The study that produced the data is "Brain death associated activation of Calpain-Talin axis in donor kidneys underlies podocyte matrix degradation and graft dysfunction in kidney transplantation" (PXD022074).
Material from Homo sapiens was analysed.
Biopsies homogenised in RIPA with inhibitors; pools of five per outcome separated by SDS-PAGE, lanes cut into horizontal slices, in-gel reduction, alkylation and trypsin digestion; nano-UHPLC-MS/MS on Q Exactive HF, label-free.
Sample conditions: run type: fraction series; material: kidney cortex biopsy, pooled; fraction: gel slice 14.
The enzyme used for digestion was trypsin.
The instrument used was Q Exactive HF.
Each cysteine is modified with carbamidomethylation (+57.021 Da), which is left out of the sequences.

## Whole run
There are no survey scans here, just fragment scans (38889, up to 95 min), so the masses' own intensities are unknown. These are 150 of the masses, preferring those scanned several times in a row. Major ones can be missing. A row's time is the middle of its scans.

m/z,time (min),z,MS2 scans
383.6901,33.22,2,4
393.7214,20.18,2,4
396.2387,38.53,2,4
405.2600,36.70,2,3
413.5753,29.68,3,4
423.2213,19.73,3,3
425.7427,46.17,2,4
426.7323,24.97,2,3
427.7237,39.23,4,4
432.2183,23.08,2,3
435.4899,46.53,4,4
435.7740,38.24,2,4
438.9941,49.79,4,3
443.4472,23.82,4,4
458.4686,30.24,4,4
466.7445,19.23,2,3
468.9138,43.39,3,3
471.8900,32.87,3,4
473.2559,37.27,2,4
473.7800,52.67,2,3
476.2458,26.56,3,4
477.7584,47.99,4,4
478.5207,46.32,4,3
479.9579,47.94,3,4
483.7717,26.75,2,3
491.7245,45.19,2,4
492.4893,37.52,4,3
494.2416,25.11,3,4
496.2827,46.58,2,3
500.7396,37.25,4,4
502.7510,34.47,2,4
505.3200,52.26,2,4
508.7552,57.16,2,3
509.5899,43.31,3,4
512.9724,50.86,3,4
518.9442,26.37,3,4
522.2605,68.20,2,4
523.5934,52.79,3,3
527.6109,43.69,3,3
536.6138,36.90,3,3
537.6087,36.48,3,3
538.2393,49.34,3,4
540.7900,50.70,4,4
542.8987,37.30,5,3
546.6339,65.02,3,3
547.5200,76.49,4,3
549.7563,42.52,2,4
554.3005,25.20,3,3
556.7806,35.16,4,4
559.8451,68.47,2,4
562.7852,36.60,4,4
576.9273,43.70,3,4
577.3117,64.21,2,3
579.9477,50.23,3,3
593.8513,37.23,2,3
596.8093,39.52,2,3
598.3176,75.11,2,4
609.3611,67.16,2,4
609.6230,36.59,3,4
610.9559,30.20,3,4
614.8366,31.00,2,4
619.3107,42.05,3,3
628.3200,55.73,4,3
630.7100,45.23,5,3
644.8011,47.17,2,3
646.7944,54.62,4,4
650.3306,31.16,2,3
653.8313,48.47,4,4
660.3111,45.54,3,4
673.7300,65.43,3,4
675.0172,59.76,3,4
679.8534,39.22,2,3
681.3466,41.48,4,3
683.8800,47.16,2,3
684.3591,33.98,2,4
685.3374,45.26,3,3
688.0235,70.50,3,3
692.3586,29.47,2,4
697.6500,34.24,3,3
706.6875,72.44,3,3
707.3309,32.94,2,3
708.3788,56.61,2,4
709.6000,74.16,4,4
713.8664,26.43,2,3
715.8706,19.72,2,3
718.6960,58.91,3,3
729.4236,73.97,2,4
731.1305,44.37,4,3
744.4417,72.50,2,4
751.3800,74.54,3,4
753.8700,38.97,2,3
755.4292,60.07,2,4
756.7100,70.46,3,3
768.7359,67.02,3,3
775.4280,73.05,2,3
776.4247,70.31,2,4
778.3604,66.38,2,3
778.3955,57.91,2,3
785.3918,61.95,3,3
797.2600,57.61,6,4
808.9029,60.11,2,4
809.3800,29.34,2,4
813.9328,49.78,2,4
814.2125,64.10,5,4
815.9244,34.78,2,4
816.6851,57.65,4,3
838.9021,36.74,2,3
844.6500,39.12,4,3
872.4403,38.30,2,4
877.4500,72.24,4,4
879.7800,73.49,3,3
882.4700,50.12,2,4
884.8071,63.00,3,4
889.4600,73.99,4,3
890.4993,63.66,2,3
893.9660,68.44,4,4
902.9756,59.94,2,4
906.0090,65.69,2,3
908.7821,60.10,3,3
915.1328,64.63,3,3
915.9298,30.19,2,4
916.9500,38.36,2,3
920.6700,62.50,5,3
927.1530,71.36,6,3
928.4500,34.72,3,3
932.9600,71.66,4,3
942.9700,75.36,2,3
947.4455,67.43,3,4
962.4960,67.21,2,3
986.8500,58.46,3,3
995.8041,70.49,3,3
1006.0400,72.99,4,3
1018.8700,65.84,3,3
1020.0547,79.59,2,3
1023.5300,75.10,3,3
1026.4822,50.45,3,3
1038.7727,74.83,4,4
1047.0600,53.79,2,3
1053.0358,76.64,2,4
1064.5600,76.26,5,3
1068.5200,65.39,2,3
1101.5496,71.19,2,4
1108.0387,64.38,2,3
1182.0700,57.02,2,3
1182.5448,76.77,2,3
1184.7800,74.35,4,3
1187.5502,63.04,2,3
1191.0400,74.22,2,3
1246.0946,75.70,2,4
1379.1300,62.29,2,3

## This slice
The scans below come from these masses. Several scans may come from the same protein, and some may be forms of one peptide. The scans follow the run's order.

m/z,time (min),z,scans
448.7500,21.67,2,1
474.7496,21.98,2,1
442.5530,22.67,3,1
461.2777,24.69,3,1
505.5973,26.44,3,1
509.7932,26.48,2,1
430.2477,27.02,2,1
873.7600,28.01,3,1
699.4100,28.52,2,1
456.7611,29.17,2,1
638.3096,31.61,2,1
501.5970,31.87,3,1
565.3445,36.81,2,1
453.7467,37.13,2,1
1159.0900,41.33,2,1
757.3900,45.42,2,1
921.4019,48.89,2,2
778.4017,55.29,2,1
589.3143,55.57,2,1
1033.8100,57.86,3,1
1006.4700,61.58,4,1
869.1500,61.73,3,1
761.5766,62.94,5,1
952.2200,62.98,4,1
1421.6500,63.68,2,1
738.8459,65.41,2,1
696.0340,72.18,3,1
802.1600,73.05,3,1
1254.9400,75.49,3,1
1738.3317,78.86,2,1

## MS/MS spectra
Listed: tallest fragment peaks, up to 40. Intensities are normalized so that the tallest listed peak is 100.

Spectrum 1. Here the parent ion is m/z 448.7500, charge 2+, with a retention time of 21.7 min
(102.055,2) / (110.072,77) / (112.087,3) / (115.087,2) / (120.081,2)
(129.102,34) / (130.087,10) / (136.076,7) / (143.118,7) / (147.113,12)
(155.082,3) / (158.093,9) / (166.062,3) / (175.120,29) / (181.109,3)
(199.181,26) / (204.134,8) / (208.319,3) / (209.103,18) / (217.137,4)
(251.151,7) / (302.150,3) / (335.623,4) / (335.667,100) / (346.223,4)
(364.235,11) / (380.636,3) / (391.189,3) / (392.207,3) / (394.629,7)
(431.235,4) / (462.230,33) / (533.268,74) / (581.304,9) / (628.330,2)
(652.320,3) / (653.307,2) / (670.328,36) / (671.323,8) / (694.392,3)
Annotated peaks: 102.055 (imm(E)), 110.072 (imm(H)), 112.087 (imm(R-NH3)), 158.093 (y1-NH3), 175.120 (y1), 181.109 (int. HA-CO), 199.181 (a2), 209.103 (int. HA), 251.151 (int. IH), 335.667 (y6²⁺), 346.223 (b3-H2O), 364.235 (b3), 391.189 (y3), 392.207 (y7²⁺), 462.230 (y4), 533.268 (y5), 652.320 (y6-H2O), 653.307 (y6-NH3), 670.328 (y6)
Call: LIHAASER (99%)
From: Ubiquitin-associated domain-containing protein 1 (UBAC1, Q9BSL1)

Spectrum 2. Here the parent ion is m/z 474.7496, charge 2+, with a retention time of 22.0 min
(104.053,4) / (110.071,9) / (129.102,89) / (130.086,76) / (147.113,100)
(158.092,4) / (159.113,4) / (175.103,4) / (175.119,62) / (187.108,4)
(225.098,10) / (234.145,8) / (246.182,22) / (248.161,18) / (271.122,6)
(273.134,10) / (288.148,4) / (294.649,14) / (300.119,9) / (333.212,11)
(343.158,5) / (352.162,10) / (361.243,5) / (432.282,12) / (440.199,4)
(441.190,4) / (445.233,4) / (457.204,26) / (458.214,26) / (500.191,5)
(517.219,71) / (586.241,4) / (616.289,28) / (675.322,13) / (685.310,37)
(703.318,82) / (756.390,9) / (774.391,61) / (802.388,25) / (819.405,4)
Annotated peaks: 104.053 (imm(M)), 129.102 (y1-H2O), 130.086 (y1-NH3), 147.113 (y1), 159.113 (int. VS-CO), 187.108 (int. VS), 246.182 (y2), 271.122 (b2-NH3), 288.148 (b2), 333.212 (y3), 343.158 (b6-H2O²⁺), 352.162 (b6²⁺), 432.282 (y4), 500.191 (b4-NH3), 517.219 (b4), 616.289 (b5), 675.322 (a6), 685.310 (b6-H2O), 703.318 (b6), 774.391 (a7), 802.388 (b7)
Call: MRNDVSVK (99%)
From: Arfaptin-1 (ARFIP1, P53367)

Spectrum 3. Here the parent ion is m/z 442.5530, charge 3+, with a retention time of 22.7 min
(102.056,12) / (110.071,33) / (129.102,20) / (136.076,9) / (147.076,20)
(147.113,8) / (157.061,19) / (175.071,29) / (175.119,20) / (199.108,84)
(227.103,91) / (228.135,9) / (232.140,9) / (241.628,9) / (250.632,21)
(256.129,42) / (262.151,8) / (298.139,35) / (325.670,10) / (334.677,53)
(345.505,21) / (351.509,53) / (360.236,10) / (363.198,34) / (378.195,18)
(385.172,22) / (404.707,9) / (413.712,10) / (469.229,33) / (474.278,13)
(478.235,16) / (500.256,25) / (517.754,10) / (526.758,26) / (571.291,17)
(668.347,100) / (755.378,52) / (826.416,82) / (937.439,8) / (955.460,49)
Annotated peaks: 102.056 (imm(E)), 129.102 (y1-H2O), 136.076 (imm(Y)), 147.076 (y2-NH3²⁺), 147.113 (y1), 199.108 (b2), 378.195 (b7²⁺), 571.291 (y4), 755.378 (b7)
Call: TPDGREVNFYK (80%)
From: Cone cGMP-specific 3',5'-cyclic phosphodiesterase subunit alpha' (PDE6C, P51160), if the peptide is right

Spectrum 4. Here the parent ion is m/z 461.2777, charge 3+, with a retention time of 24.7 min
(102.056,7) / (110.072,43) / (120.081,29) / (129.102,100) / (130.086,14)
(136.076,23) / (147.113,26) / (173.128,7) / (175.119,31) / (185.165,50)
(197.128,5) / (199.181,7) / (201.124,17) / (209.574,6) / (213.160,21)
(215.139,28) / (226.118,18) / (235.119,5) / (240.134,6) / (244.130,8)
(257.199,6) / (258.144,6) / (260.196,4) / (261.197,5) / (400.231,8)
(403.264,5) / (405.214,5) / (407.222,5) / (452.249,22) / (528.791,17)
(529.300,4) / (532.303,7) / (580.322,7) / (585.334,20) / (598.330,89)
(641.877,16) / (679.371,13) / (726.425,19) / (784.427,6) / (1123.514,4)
Annotated peaks: 175.119 (y1), 185.165 (a2), 213.160 (b2), 400.231 (y3), 528.791 (y9²⁺), 580.322 (y5-H2O), 585.334 (y10²⁺), 598.330 (y5), 641.877 (y11²⁺), 726.425 (y6)
Call: VLLSDKKPTPQR (99%)
From: BTB/POZ domain-containing protein KCTD18 (KCTD18, Q6PI47)

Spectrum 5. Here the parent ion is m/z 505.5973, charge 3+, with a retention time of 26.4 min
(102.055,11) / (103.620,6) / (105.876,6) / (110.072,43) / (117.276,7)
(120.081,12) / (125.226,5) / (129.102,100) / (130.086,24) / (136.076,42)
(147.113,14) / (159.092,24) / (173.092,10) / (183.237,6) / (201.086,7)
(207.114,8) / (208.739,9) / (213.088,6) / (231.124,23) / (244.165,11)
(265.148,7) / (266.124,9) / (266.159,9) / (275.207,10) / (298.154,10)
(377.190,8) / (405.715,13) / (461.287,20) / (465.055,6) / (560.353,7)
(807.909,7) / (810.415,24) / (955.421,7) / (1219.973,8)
Annotated peaks: 102.055 (imm(E)), 110.072 (imm(H)), 129.102 (y1-H2O), 130.086 (y1-NH3), 136.076 (imm(Y)), 147.113 (y1), 159.092 (imm(W)), 213.088 (int. PD), 266.124 (int. HQ), 266.159 (b2), 275.207 (y2), 377.190 (b3-NH3), 461.287 (y3), 560.353 (y4), 955.421 (b8)
Call: KHQYPDGEVWKK (90%)
From: Mitochondrial enolase superfamily member 1 (ENOSF1, Q7L5Y1)

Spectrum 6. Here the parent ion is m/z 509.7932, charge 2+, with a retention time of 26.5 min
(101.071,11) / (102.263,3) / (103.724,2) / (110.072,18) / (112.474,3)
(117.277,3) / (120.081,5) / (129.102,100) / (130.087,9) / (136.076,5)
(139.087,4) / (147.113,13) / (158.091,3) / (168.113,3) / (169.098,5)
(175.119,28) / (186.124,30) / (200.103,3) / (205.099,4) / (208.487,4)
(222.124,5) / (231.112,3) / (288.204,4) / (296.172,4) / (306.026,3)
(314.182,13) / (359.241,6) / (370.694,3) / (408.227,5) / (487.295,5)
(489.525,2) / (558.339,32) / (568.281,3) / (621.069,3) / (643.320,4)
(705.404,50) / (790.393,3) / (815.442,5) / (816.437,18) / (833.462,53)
Annotated peaks: 101.071 (imm(Q)), 120.081 (imm(F)), 158.091 (y1-NH3), 168.113 (b2-H2O), 169.098 (b2-NH3), 175.119 (y1), 186.124 (b2), 200.103 (int. AQ), 222.124 (b4-H2O²⁺), 288.204 (y2), 296.172 (b3-H2O), 314.182 (b3), 359.241 (y3), 487.295 (y4), 558.339 (y5), 643.320 (b6-NH3), 705.404 (y6), 816.437 (y7-NH3), 833.462 (y7)
Call: GKQFAQALR (99%)
From: 6-phosphofructo-2-kinase/fructose-2,6-bisphosphatase 2 (PFKFB2, O60825)

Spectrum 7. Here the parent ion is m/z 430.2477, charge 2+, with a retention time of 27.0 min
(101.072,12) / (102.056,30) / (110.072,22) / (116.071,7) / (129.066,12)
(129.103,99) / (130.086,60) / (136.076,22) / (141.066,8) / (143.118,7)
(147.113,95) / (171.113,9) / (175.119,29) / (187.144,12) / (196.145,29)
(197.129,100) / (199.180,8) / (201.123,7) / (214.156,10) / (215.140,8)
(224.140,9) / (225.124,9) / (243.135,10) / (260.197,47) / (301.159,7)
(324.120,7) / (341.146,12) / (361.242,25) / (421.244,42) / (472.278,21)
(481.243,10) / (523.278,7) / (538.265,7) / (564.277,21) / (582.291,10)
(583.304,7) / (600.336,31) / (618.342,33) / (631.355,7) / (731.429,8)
Annotated peaks: 101.072 (a1), 102.056 (imm(E)), 129.103 (y1-H2O), 130.086 (y1-NH3), 147.113 (y1), 187.144 (int. TL-CO), 197.129 (int. TL-H2O), 214.156 (a2), 215.140 (int. TL), 224.140 (b2-H2O), 225.124 (b2-NH3), 243.135 (int. LE), 260.197 (y2), 301.159 (y5-NH3²⁺), 361.242 (y3), 421.244 (p-H2O²⁺), 472.278 (y4-NH3), 481.243 (b4-H2O), 582.291 (b5-H2O), 600.336 (y5-H2O), 618.342 (y5), 731.429 (y6)
Call: QLEQTLK (99%)
From: Arfaptin-1 (ARFIP1, P53367)

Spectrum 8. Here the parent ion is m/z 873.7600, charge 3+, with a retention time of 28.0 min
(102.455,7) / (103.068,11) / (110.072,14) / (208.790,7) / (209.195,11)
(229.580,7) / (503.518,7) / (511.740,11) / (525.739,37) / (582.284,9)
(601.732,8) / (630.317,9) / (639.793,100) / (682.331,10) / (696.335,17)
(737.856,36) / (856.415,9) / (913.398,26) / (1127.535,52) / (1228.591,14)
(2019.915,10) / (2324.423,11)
Annotated peaks: 110.072 (imm(H)), 525.739 (b10²⁺), 582.284 (b11²⁺), 630.317 (y7), 639.793 (b12²⁺), 696.335 (b13²⁺), 737.856 (b14-H2O²⁺), 913.398 (b9), 1127.535 (y13), 1228.591 (y14)
Call: SRSHTSEGAHLDITPNSGAAGNSAGPK (90%)
From: Protein NDRG1 (NDRG1, Q92597)

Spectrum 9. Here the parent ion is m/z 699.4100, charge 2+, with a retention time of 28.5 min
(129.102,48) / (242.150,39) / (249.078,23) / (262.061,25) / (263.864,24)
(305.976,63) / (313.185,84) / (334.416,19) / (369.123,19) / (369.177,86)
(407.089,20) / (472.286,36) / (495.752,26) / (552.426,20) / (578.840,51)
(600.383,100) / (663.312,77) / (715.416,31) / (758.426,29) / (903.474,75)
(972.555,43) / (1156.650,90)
Annotated peaks: 242.150 (b2), 313.185 (b3), 472.286 (y4), 578.840 (y10²⁺), 600.383 (y5), 715.416 (y6), 972.555 (y8), 1156.650 (y10)
Call: LQALEKDKPSLR (99%)
From: Ribonuclease inhibitor (RNH1, P13489)

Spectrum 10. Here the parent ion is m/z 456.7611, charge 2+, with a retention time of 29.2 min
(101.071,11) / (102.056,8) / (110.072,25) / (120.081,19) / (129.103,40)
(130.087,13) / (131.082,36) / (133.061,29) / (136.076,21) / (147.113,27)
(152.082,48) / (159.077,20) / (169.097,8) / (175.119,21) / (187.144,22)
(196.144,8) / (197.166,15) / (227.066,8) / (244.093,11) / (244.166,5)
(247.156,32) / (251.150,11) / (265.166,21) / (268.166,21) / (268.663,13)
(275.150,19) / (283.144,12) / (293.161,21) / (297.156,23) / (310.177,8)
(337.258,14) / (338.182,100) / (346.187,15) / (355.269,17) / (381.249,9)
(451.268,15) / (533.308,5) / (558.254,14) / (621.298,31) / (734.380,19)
Annotated peaks: 101.071 (imm(Q)), 102.056 (imm(E)), 133.061 (y1), 244.093 (y2-H2O), 337.258 (b3-H2O), 355.269 (b3), 558.254 (y5)
Call: KLLPAQEN (90%)
From: Mitochondrial enolase superfamily member 1 (ENOSF1, Q7L5Y1)

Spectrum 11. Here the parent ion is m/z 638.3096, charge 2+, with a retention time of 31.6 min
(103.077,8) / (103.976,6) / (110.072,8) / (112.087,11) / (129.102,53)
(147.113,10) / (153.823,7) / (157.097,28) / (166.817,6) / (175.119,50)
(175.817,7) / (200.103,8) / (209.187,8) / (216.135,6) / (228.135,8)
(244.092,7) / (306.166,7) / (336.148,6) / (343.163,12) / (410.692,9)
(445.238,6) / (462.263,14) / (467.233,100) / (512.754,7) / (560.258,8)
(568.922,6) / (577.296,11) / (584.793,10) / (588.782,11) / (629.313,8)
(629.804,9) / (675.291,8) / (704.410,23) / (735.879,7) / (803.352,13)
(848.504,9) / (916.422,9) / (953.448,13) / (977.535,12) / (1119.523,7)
Annotated peaks: 112.087 (imm(R-NH3)), 129.102 (a2), 157.097 (b2), 175.119 (y1), 228.135 (b3), 244.092 (int. QD), 343.163 (b4), 410.692 (y6²⁺), 445.238 (y3-NH3), 462.263 (y3), 467.233 (y7²⁺), 588.782 (y10²⁺), 629.313 (p-H2O²⁺), 629.804 (p-NH3²⁺), 675.291 (y5-NH3), 803.352 (y6-NH3), 1119.523 (y9)
Call: VGADLQDDMRR (99%)
From: Mitochondrial enolase superfamily member 1 (ENOSF1, Q7L5Y1)

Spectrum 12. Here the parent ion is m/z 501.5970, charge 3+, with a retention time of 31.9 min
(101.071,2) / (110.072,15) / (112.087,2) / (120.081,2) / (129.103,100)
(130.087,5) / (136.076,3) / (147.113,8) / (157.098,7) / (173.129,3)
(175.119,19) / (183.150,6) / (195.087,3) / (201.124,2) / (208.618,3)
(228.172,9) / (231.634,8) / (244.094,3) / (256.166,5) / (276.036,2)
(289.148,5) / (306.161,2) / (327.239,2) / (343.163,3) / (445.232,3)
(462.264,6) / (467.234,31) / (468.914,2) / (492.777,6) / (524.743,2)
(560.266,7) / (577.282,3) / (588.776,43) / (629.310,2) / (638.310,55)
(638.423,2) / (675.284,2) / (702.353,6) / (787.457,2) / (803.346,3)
Compared with scan 11, this peptide measures about 227.16 Da heavier. Shared peaks include that scan's y1, y3, y7²⁺ and y10²⁺.
Annotated peaks: 101.071 (imm(Q)), 112.087 (imm(R-NH3)), 129.103 (int. VG-CO), 157.098 (int. VG), 175.119 (y1), 228.172 (b2), 231.634 (y3²⁺), 244.094 (int. QD), 289.148 (y4²⁺), 327.239 (b3), 343.163 (int. VGAD), 445.232 (y3-NH3), 462.264 (y3), 467.234 (y7²⁺), 524.743 (y8²⁺), 560.266 (y9²⁺), 577.282 (y4), 588.776 (y10²⁺), 629.310 (y11-H2O²⁺), 638.310 (y11²⁺), 675.284 (y5-NH3), 702.353 (y12²⁺), 803.346 (y6-NH3)
Call: VKVGADLQDDMRR (99%)
From: Mitochondrial enolase superfamily member 1 (ENOSF1, Q7L5Y1)

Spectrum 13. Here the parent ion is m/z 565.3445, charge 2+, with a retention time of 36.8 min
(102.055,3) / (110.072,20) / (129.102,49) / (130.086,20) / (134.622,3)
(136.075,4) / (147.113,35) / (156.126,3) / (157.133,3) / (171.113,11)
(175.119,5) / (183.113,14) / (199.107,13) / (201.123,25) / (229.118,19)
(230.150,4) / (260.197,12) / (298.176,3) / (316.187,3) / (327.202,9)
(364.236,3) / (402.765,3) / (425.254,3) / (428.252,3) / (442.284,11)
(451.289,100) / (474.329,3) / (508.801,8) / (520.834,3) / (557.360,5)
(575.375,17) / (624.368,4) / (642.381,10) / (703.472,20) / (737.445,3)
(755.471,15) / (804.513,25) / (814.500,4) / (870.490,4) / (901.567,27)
Annotated peaks: 129.102 (y1-H2O), 130.086 (y1-NH3), 147.113 (y1), 171.113 (int. PT-CO), 199.107 (int. PT), 201.123 (a2), 229.118 (b2), 230.150 (int. TK), 260.197 (y2), 298.176 (a3), 316.187 (int. TTL), 327.202 (int. PTK), 402.765 (y7²⁺), 428.252 (int. PTKT), 442.284 (y8-H2O²⁺), 451.289 (y8²⁺), 474.329 (y4), 508.801 (y9²⁺), 557.360 (y5-H2O), 575.375 (y5), 642.381 (int. PTKTTL), 703.472 (y6), 804.513 (y7), 870.490 (b8), 901.567 (y8)
Call: LDPTKTTLLK (99%)
From: Protein NDRG1 (NDRG1, Q92597)

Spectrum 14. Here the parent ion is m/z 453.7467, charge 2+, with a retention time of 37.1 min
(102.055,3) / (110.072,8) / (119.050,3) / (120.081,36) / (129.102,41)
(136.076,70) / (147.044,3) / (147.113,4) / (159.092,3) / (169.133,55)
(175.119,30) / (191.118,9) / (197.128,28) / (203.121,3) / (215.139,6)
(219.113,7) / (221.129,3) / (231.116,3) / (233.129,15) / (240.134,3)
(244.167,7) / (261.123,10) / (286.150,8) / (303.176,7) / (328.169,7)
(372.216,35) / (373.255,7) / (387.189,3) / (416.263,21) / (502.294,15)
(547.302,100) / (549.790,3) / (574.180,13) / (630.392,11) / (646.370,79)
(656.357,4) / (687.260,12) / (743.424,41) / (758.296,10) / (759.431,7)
Annotated peaks: 136.076 (imm(Y)), 169.133 (int. PV-CO), 175.119 (y1), 197.128 (int. PV), 203.121 (int. VM-CO), 231.116 (int. VM), 233.129 (a2), 261.123 (b2), 286.150 (y2-NH3), 303.176 (y2), 328.169 (int. PVM), 372.216 (y6²⁺), 416.263 (y3), 547.302 (y4), 646.370 (y5), 743.424 (y6)
Call: YPVMIQR (99%)
From: Mitochondrial enolase superfamily member 1 (ENOSF1, Q7L5Y1)

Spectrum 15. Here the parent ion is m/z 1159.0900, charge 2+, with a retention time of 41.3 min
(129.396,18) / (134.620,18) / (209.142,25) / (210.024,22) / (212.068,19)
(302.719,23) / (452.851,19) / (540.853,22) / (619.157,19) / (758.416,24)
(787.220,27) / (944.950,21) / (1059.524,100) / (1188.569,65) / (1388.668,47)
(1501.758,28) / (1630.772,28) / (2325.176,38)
Annotated peaks: 758.416 (y7), 1059.524 (y19²⁺), 1188.569 (y11), 1388.668 (y13), 1501.758 (y14), 1630.772 (y15)
Call: AKPDFKELTVSNNDINEAGVR (90%)
From: Ribonuclease inhibitor (RNH1, P13489)

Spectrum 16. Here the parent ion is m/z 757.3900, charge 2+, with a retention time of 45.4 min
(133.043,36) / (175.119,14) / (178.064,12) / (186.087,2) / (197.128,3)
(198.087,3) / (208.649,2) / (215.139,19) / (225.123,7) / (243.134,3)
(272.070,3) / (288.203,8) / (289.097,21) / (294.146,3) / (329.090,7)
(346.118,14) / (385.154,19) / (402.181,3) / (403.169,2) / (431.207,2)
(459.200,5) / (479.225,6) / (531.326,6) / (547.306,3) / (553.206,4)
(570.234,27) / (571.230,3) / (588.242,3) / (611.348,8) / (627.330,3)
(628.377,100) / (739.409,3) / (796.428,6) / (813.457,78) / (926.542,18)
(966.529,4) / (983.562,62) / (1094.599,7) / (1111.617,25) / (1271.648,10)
Annotated peaks: 133.043 (imm(C(cam))), 175.119 (y1), 186.087 (int. QG), 215.139 (a2), 225.123 (b2-H2O), 243.134 (b2), 288.203 (y2), 289.097 (int. CQ), 346.118 (int. CQG), 385.154 (b3-H2O), 402.181 (int. LCQ), 403.169 (b3), 459.200 (int. LCQG), 531.326 (y5), 547.306 (y11-H2O²⁺), 570.234 (b5-H2O), 588.242 (b5), 611.348 (y6-NH3), 627.330 (y12-H2O²⁺), 628.377 (y6), 739.409 (y7-NH3), 796.428 (y8-NH3), 813.457 (y8), 926.542 (y9), 966.529 (y10-NH3), 983.562 (y10), 1094.599 (y11-NH3), 1111.617 (y11), 1271.648 (y12)
Call: ELCQGLGQPGSVLR (99%)
From: Ribonuclease inhibitor (RNH1, P13489)

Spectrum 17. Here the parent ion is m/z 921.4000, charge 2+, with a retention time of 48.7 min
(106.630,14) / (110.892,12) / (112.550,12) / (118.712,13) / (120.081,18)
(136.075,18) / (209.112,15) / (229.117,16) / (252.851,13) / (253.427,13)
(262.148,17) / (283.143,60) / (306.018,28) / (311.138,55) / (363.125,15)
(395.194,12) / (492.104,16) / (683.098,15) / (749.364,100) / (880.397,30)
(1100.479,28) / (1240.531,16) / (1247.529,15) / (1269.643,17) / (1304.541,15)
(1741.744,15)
Annotated peaks: 120.081 (imm(F)), 136.075 (imm(Y)), 283.143 (a2), 311.138 (b2), 749.364 (y7), 880.397 (y8), 1100.479 (y10), 1247.529 (y11), 1304.541 (y12)
Call: YFVQGM(+15.99)GYMPSASMTR (90%)
From: Protein NDRG1 (NDRG1, Q92597)

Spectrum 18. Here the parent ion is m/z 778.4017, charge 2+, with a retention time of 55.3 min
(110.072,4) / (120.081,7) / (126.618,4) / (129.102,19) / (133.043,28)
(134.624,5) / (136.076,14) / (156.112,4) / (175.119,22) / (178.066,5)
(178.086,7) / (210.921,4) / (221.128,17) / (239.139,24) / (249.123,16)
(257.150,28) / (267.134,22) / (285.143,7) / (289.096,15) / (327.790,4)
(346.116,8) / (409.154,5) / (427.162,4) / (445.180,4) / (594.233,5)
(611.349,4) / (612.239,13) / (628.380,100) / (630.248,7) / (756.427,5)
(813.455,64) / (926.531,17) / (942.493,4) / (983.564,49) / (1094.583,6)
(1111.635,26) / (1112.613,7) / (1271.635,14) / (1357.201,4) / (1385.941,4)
Compared with scan 16, this peptide measures about 42.02 Da heavier. The peaks in common include that scan's y1, y6, y8, y9, y10, y11 and y12.
Annotated peaks: 133.043 (imm(C(cam))), 175.119 (y1), 257.150 (a2), 267.134 (b2-H2O), 285.143 (b2), 289.096 (int. CQ), 346.116 (int. CQG), 427.162 (b3-H2O), 445.180 (b3), 611.349 (y6-NH3), 612.239 (b5-H2O), 628.380 (y6), 630.248 (b5), 756.427 (y7), 813.455 (y8), 926.531 (y9), 983.564 (y10), 1094.583 (y11-NH3), 1111.635 (y11), 1271.635 (y12)
Call: (+42.01)-ELCQGLGQPGSVLR (65%)
From: Ribonuclease inhibitor (RNH1, P13489), if the peptide is right

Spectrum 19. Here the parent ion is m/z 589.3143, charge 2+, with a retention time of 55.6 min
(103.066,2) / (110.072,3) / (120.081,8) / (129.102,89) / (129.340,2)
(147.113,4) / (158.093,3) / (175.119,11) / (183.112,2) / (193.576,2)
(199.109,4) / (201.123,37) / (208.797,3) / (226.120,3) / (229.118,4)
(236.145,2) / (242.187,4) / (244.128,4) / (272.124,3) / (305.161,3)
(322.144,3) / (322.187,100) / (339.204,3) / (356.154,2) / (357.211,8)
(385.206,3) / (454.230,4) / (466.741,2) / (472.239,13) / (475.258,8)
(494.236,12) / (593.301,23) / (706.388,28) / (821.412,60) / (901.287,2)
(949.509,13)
Annotated peaks: 120.081 (imm(F)), 158.093 (y1-NH3), 175.119 (y1), 201.123 (a2), 229.118 (b2), 242.187 (int. LK), 244.128 (int. KD), 272.124 (int. VGD), 305.161 (y2-NH3), 322.187 (y2), 339.204 (b3-H2O), 357.211 (b3), 385.206 (int. DIVG), 454.230 (b4-H2O), 466.741 (y8-NH3²⁺), 472.239 (b4), 475.258 (y8²⁺), 494.236 (y4), 593.301 (y5), 706.388 (y6), 821.412 (y7), 949.509 (y8)
Call: DLKDIVGDFR (99%)
From: Mitochondrial enolase superfamily member 1 (ENOSF1, Q7L5Y1)

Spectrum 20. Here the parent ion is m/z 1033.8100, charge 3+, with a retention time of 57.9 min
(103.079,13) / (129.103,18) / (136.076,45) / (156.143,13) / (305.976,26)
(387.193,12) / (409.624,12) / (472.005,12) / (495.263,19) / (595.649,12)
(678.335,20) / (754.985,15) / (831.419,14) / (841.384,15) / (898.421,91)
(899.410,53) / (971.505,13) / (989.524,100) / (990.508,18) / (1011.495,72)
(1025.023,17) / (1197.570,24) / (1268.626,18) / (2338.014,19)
Annotated peaks: 129.103 (y1-H2O), 136.076 (imm(Y)), 678.335 (y6), 841.384 (y7), 898.421 (y8), 1011.495 (y9), 1197.570 (y10), 1268.626 (y11)
Call: EKQMLAQGYPAYTTSCAWLGYSDDTLK at M+2 (25%) or EKQ(+0.98)MLAQGYPAYTTSCAWLGYSDDTLK at M+1 (25%) or EKQMLAQ(+0.98)GYPAYTTSCAWLGYSDDTLK at M+1 (10%)
From: Mitochondrial enolase superfamily member 1 (ENOSF1, Q7L5Y1), if the peptide is right

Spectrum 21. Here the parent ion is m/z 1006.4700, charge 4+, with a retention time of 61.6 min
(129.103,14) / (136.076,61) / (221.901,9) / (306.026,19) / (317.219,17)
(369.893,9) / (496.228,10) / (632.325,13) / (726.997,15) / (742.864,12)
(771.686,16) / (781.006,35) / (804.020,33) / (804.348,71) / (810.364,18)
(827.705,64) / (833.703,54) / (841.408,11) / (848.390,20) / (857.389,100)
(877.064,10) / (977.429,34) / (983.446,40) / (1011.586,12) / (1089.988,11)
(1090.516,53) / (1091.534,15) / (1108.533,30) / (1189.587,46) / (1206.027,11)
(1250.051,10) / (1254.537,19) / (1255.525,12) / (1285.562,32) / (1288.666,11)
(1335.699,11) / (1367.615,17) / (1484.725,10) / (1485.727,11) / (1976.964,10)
Annotated peaks: 129.103 (y1-H2O), 136.076 (imm(Y)), 317.219 (y3), 632.325 (y6), 781.006 (b22³⁺), 833.703 (b24³⁺), 848.390 (y8), 857.389 (b25³⁺), 977.429 (y9), 983.446 (b19²⁺), 1090.516 (y10), 1189.587 (y11), 1206.027 (b23-NH3²⁺), 1250.051 (b24²⁺), 1254.537 (b36³⁺), 1285.562 (b25²⁺), 1288.666 (y12)
Call: DVRFPTSLGGHGADAMHTDPDYSAAYVVIETDAEDGIK at M+2 (90%)
From: Mitochondrial enolase superfamily member 1 (ENOSF1, Q7L5Y1)

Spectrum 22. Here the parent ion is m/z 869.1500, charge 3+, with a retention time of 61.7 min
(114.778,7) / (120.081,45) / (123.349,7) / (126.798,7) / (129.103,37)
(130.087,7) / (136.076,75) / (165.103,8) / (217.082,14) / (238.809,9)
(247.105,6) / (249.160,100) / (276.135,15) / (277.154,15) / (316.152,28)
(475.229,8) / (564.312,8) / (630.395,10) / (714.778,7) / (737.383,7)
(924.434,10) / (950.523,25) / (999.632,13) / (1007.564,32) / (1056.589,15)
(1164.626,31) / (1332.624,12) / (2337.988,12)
Annotated peaks: 129.103 (y1-H2O), 130.087 (y1-NH3), 136.076 (imm(Y)), 217.082 (int. TD), 249.160 (a2), 277.154 (b2), 316.152 (int. TDV), 630.395 (y6), 950.523 (y17²⁺), 999.632 (y9), 1056.589 (y19²⁺), 1164.626 (y21²⁺)
Call: YITDVLTEEDALEILQKGQIGKK at M+1 (60%)
From: Mitochondrial enolase superfamily member 1 (ENOSF1, Q7L5Y1), if the peptide is right

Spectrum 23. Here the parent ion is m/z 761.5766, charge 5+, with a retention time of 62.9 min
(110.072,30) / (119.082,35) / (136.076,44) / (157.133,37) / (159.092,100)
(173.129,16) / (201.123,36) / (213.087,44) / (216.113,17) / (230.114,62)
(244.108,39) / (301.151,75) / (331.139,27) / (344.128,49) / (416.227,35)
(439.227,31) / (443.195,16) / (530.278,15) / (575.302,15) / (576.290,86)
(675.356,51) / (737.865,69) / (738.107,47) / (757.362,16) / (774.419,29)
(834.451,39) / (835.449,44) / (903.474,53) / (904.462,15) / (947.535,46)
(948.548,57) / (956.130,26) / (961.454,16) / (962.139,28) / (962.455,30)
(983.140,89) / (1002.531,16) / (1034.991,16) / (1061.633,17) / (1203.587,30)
Annotated peaks: 110.072 (imm(H)), 136.076 (imm(Y)), 159.092 (imm(W)), 173.129 (a2), 201.123 (b2), 213.087 (int. PD), 216.113 (int. GW-CO), 230.114 (int. TQ), 244.108 (int. GW), 301.151 (int. TQA), 331.139 (int. SGW), 344.128 (int. PDM), 439.227 (y3), 443.195 (int. PDMV), 576.290 (y4), 675.356 (y5), 774.419 (y6), 903.474 (y7), 961.454 (y16²⁺), 983.140 (y25³⁺), 1002.531 (y8), 1034.991 (y17²⁺), 1203.587 (y20²⁺)
Call: ISGWTQALPDMVVSHLFGKEEM(+15.99)QSNVEVVHTYR (90%)
From: Protein NDRG1 (NDRG1, Q92597)

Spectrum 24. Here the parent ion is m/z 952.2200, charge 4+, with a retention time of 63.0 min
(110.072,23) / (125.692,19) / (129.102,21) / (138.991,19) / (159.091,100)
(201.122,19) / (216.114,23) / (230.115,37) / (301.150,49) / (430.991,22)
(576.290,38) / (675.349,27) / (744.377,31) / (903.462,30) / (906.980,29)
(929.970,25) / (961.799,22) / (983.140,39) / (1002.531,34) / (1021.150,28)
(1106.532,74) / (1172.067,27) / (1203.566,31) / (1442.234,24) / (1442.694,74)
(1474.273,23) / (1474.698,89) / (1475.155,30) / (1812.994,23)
Annotated peaks: 110.072 (imm(H)), 159.091 (imm(W)), 201.122 (b2), 301.150 (int. TQA), 576.290 (y4), 675.349 (y5), 744.377 (b7), 903.462 (y7), 983.140 (y25³⁺), 1002.531 (y8), 1203.566 (y20²⁺), 1442.694 (b26-NH3²⁺)
Call: ISGWTQALPDMVVSHLFGKEEM(+15.99)QSNVEVVHTYR at M+2 (45%) or ISGWTQALPDMVVSHLFGKEEM(+15.99)QSN(+0.98)VEVVHTYR at M+1 (25%) or ISGWTQALPDM(+15.99)VVSHLFGKEEMQSNVEVVHTYR at M+2 (5%)
From: Protein NDRG1 (NDRG1, Q92597), if the peptide is right

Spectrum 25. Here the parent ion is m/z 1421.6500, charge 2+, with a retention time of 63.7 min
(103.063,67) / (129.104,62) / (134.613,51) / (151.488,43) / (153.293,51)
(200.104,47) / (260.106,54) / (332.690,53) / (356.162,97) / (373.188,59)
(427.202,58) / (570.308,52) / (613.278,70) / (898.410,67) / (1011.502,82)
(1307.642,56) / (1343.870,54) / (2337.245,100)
Annotated peaks: 129.104 (y1-H2O), 260.106 (b2), 356.162 (b3-NH3), 373.188 (b3), 427.202 (b4-NH3), 898.410 (y8), 1011.502 (y9)
Call: QMLAQGYPAYTTSCAWLGYSDDTLK at M+2 (55%)
From: Mitochondrial enolase superfamily member 1 (ENOSF1, Q7L5Y1), if the peptide is right

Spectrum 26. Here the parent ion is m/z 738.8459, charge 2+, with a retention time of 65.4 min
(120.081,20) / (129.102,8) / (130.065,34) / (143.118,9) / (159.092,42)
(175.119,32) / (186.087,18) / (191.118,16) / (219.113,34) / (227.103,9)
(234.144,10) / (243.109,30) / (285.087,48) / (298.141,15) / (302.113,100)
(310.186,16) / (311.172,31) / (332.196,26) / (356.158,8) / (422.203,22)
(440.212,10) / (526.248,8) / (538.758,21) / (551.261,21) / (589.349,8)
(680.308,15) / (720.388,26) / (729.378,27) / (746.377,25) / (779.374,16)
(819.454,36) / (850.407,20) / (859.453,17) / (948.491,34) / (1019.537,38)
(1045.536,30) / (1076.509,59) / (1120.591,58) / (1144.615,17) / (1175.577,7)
Annotated peaks: 129.102 (y1-H2O), 159.092 (imm(W)), 234.144 (y2), 298.141 (int. PEA), 302.113 (b2), 526.248 (int. PEAVE), 538.758 (y9²⁺), 551.261 (y4), 680.308 (y5), 779.374 (y6), 850.407 (y7), 1076.509 (y9), 1175.577 (y10)
Call: WDVPEAVEWMSK (99%)
From: Mitochondrial enolase superfamily member 1 (ENOSF1, Q7L5Y1)

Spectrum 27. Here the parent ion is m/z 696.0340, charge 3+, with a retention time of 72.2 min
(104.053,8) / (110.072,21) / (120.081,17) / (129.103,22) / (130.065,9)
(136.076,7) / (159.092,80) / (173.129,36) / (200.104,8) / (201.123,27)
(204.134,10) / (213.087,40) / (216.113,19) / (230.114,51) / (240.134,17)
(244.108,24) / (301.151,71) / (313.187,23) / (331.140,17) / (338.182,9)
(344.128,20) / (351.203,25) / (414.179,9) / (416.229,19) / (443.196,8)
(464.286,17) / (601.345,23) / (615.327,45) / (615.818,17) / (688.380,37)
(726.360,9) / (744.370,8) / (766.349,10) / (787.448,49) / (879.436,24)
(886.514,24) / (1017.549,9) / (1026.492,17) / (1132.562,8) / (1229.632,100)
Annotated peaks: 104.053 (imm(M)), 110.072 (imm(H)), 120.081 (imm(F)), 129.103 (y1-H2O), 159.092 (imm(W)), 173.129 (a2), 200.104 (int. QA), 201.123 (b2), 204.134 (y2), 213.087 (int. PD), 216.113 (int. GW-CO), 230.114 (int. TQ), 240.134 (b3-H2O), 244.108 (int. GW), 301.151 (int. TQA), 313.187 (int. QAL), 331.140 (int. SGW), 338.182 (int. SHL), 344.128 (int. PDM), 351.203 (y3), 443.196 (int. PDMV), 464.286 (y4), 601.345 (y5), 615.327 (y11²⁺), 688.380 (y6), 726.360 (b7-H2O), 744.370 (b7), 787.448 (y7), 886.514 (y8), 1017.549 (y9), 1229.632 (y11)
Call: ISGWTQALPDMVVSHLFGK (99%)
From: Protein NDRG1 (NDRG1, Q92597)

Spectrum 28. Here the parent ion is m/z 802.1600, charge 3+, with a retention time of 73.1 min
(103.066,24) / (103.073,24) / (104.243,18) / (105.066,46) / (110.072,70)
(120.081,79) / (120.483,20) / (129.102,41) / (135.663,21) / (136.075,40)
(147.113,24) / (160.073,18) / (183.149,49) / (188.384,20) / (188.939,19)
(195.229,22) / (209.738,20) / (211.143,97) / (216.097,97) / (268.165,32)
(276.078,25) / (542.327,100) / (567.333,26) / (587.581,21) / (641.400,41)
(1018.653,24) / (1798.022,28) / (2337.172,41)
Annotated peaks: no ion series assigned
Call: no peptide assigned

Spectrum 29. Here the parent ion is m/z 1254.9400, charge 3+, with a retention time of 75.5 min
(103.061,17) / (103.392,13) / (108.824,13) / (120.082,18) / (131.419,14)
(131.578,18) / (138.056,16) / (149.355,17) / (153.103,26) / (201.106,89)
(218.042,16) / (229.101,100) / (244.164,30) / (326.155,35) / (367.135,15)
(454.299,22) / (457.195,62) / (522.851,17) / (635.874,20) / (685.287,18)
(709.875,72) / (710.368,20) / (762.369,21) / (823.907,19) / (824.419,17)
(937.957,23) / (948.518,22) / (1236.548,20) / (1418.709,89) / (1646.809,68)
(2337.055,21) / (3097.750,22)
Annotated peaks: 120.082 (imm(F)), 244.164 (y2), 454.299 (y4), 685.287 (int. PMPMPM), 709.875 (y13²⁺), 823.907 (y15²⁺), 937.957 (y17²⁺), 948.518 (y8), 1418.709 (y13), 1646.809 (y15)
Call: GGSGGFTAPVGGPDGTVPM(+15.99)PMPMPMPSANTPFSYPLPK at M+2 (30%) or GGSGGFTAPVGGPDGTVPMPM(+15.99)PMPMPSANTPFSYPLPK at M+2 (25%)
From: IST1 homolog (IST1, P53990), if the peptide is right

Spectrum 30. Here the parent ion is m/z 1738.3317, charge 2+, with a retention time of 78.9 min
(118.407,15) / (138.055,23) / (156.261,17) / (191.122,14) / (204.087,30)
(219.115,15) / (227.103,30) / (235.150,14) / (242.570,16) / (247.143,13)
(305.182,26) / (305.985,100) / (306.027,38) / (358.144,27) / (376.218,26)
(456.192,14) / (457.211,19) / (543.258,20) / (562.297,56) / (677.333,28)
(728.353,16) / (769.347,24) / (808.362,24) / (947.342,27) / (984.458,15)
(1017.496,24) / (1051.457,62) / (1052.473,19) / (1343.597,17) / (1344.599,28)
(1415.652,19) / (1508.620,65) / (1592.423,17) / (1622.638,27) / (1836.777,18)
Annotated peaks: 191.122 (a2), 219.115 (b2), 305.182 (y3), 358.144 (int. PEM), 376.218 (y4), 457.211 (int. PEMV), 543.258 (b5-NH3), 562.297 (y5), 677.333 (y6), 769.347 (b7-NH3), 808.362 (y7), 1051.457 (y9), 1508.620 (y13)
Call: FALNNPEMVEGLVLINVNPCAEGWMDWAASK (90%)
From: Protein NDRG1 (NDRG1, Q92597)

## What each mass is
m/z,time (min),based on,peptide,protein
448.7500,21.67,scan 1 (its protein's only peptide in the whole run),LIHAASER,UBAC1 (rests on one peptide)
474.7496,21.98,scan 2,MRNDVSVK,ARFIP1
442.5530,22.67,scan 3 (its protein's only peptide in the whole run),TPDGREVNFYK (uncertain),"PDE6C, if the peptide is right (rests on one peptide)"
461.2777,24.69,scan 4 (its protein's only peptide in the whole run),VLLSDKKPTPQR,KCTD18 (rests on one peptide)
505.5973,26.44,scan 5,KHQYPDGEVWKK,ENOSF1
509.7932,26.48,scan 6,GKQFAQALR,PFKFB2
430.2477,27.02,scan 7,QLEQTLK,ARFIP1
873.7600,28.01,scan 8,SRSHTSEGAHLDITPNSGAAGNSAGPK,NDRG1
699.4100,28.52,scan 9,LQALEKDKPSLR,RNH1
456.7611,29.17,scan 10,KLLPAQEN,ENOSF1
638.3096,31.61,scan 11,VGADLQDDMRR,ENOSF1
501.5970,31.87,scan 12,VKVGADLQDDMRR,ENOSF1
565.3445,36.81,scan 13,LDPTKTTLLK,NDRG1
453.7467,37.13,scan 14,YPVMIQR,ENOSF1
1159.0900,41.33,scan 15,AKPDFKELTVSNNDINEAGVR,RNH1
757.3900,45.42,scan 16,ELCQGLGQPGSVLR,RNH1
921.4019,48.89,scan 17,YFVQGM(+15.99)GYMPSASMTR,NDRG1
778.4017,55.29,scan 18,(+42.01)-ELCQGLGQPGSVLR (uncertain),"RNH1, if the peptide is right"
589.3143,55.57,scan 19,DLKDIVGDFR,ENOSF1
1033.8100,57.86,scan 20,EKQMLAQGYPAYTTSCAWLGYSDDTLK at M+2 (only a guess),"ENOSF1, if the peptide is right"
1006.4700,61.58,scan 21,DVRFPTSLGGHGADAMHTDPDYSAAYVVIETDAEDGIK at M+2,ENOSF1
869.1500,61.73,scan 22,YITDVLTEEDALEILQKGQIGKK at M+1 (uncertain),"ENOSF1, if the peptide is right"
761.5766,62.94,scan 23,ISGWTQALPDMVVSHLFGKEEM(+15.99)QSNVEVVHTYR,NDRG1
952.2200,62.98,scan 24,ISGWTQALPDMVVSHLFGKEEM(+15.99)QSNVEVVHTYR at M+2 (only a guess),"NDRG1, if the peptide is right"
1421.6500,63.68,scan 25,QMLAQGYPAYTTSCAWLGYSDDTLK at M+2 (uncertain),"ENOSF1, if the peptide is right"
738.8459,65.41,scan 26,WDVPEAVEWMSK,ENOSF1
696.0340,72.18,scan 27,ISGWTQALPDMVVSHLFGK,NDRG1
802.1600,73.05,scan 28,unknown,-
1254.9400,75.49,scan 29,GGSGGFTAPVGGPDGTVPM(+15.99)PMPMPMPSANTPFSYPLPK at M+2 (only a guess),"IST1, if the peptide is right"
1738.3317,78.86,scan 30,FALNNPEMVEGLVLINVNPCAEGWMDWAASK,NDRG1

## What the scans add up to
- Scans 2 and 7: 2 peptides of Arfaptin-1 (ARFIP1, P53367). These scans cover residues 307-314 and 347-353 of its 373 residues.
- Scans 5, 10, 11, 12, 14, 19, 21 and 26: 8 peptides of Mitochondrial enolase superfamily member 1 (ENOSF1, Q7L5Y1). These scans cover residues 13-50, 80-89, 221-233, 255-266, 397-403 and 425-443 of its 443 residues. Scans 20, 22 and 25 may belong here too.
- Scans 8, 13, 17, 23, 27 and 30: 6 peptides of Protein NDRG1 (NDRG1, Q92597). These scans cover residues 149-212, 276-285, 307-322 and 362-388 of its 394 residues. Scan 24 may belong here too.
- Scans 9, 15 and 16: 3 peptides of Ribonuclease inhibitor (RNH1, P13489). These scans cover residues 168-188, 360-373 and 447-458 of its 461 residues. Scan 18 may belong here too.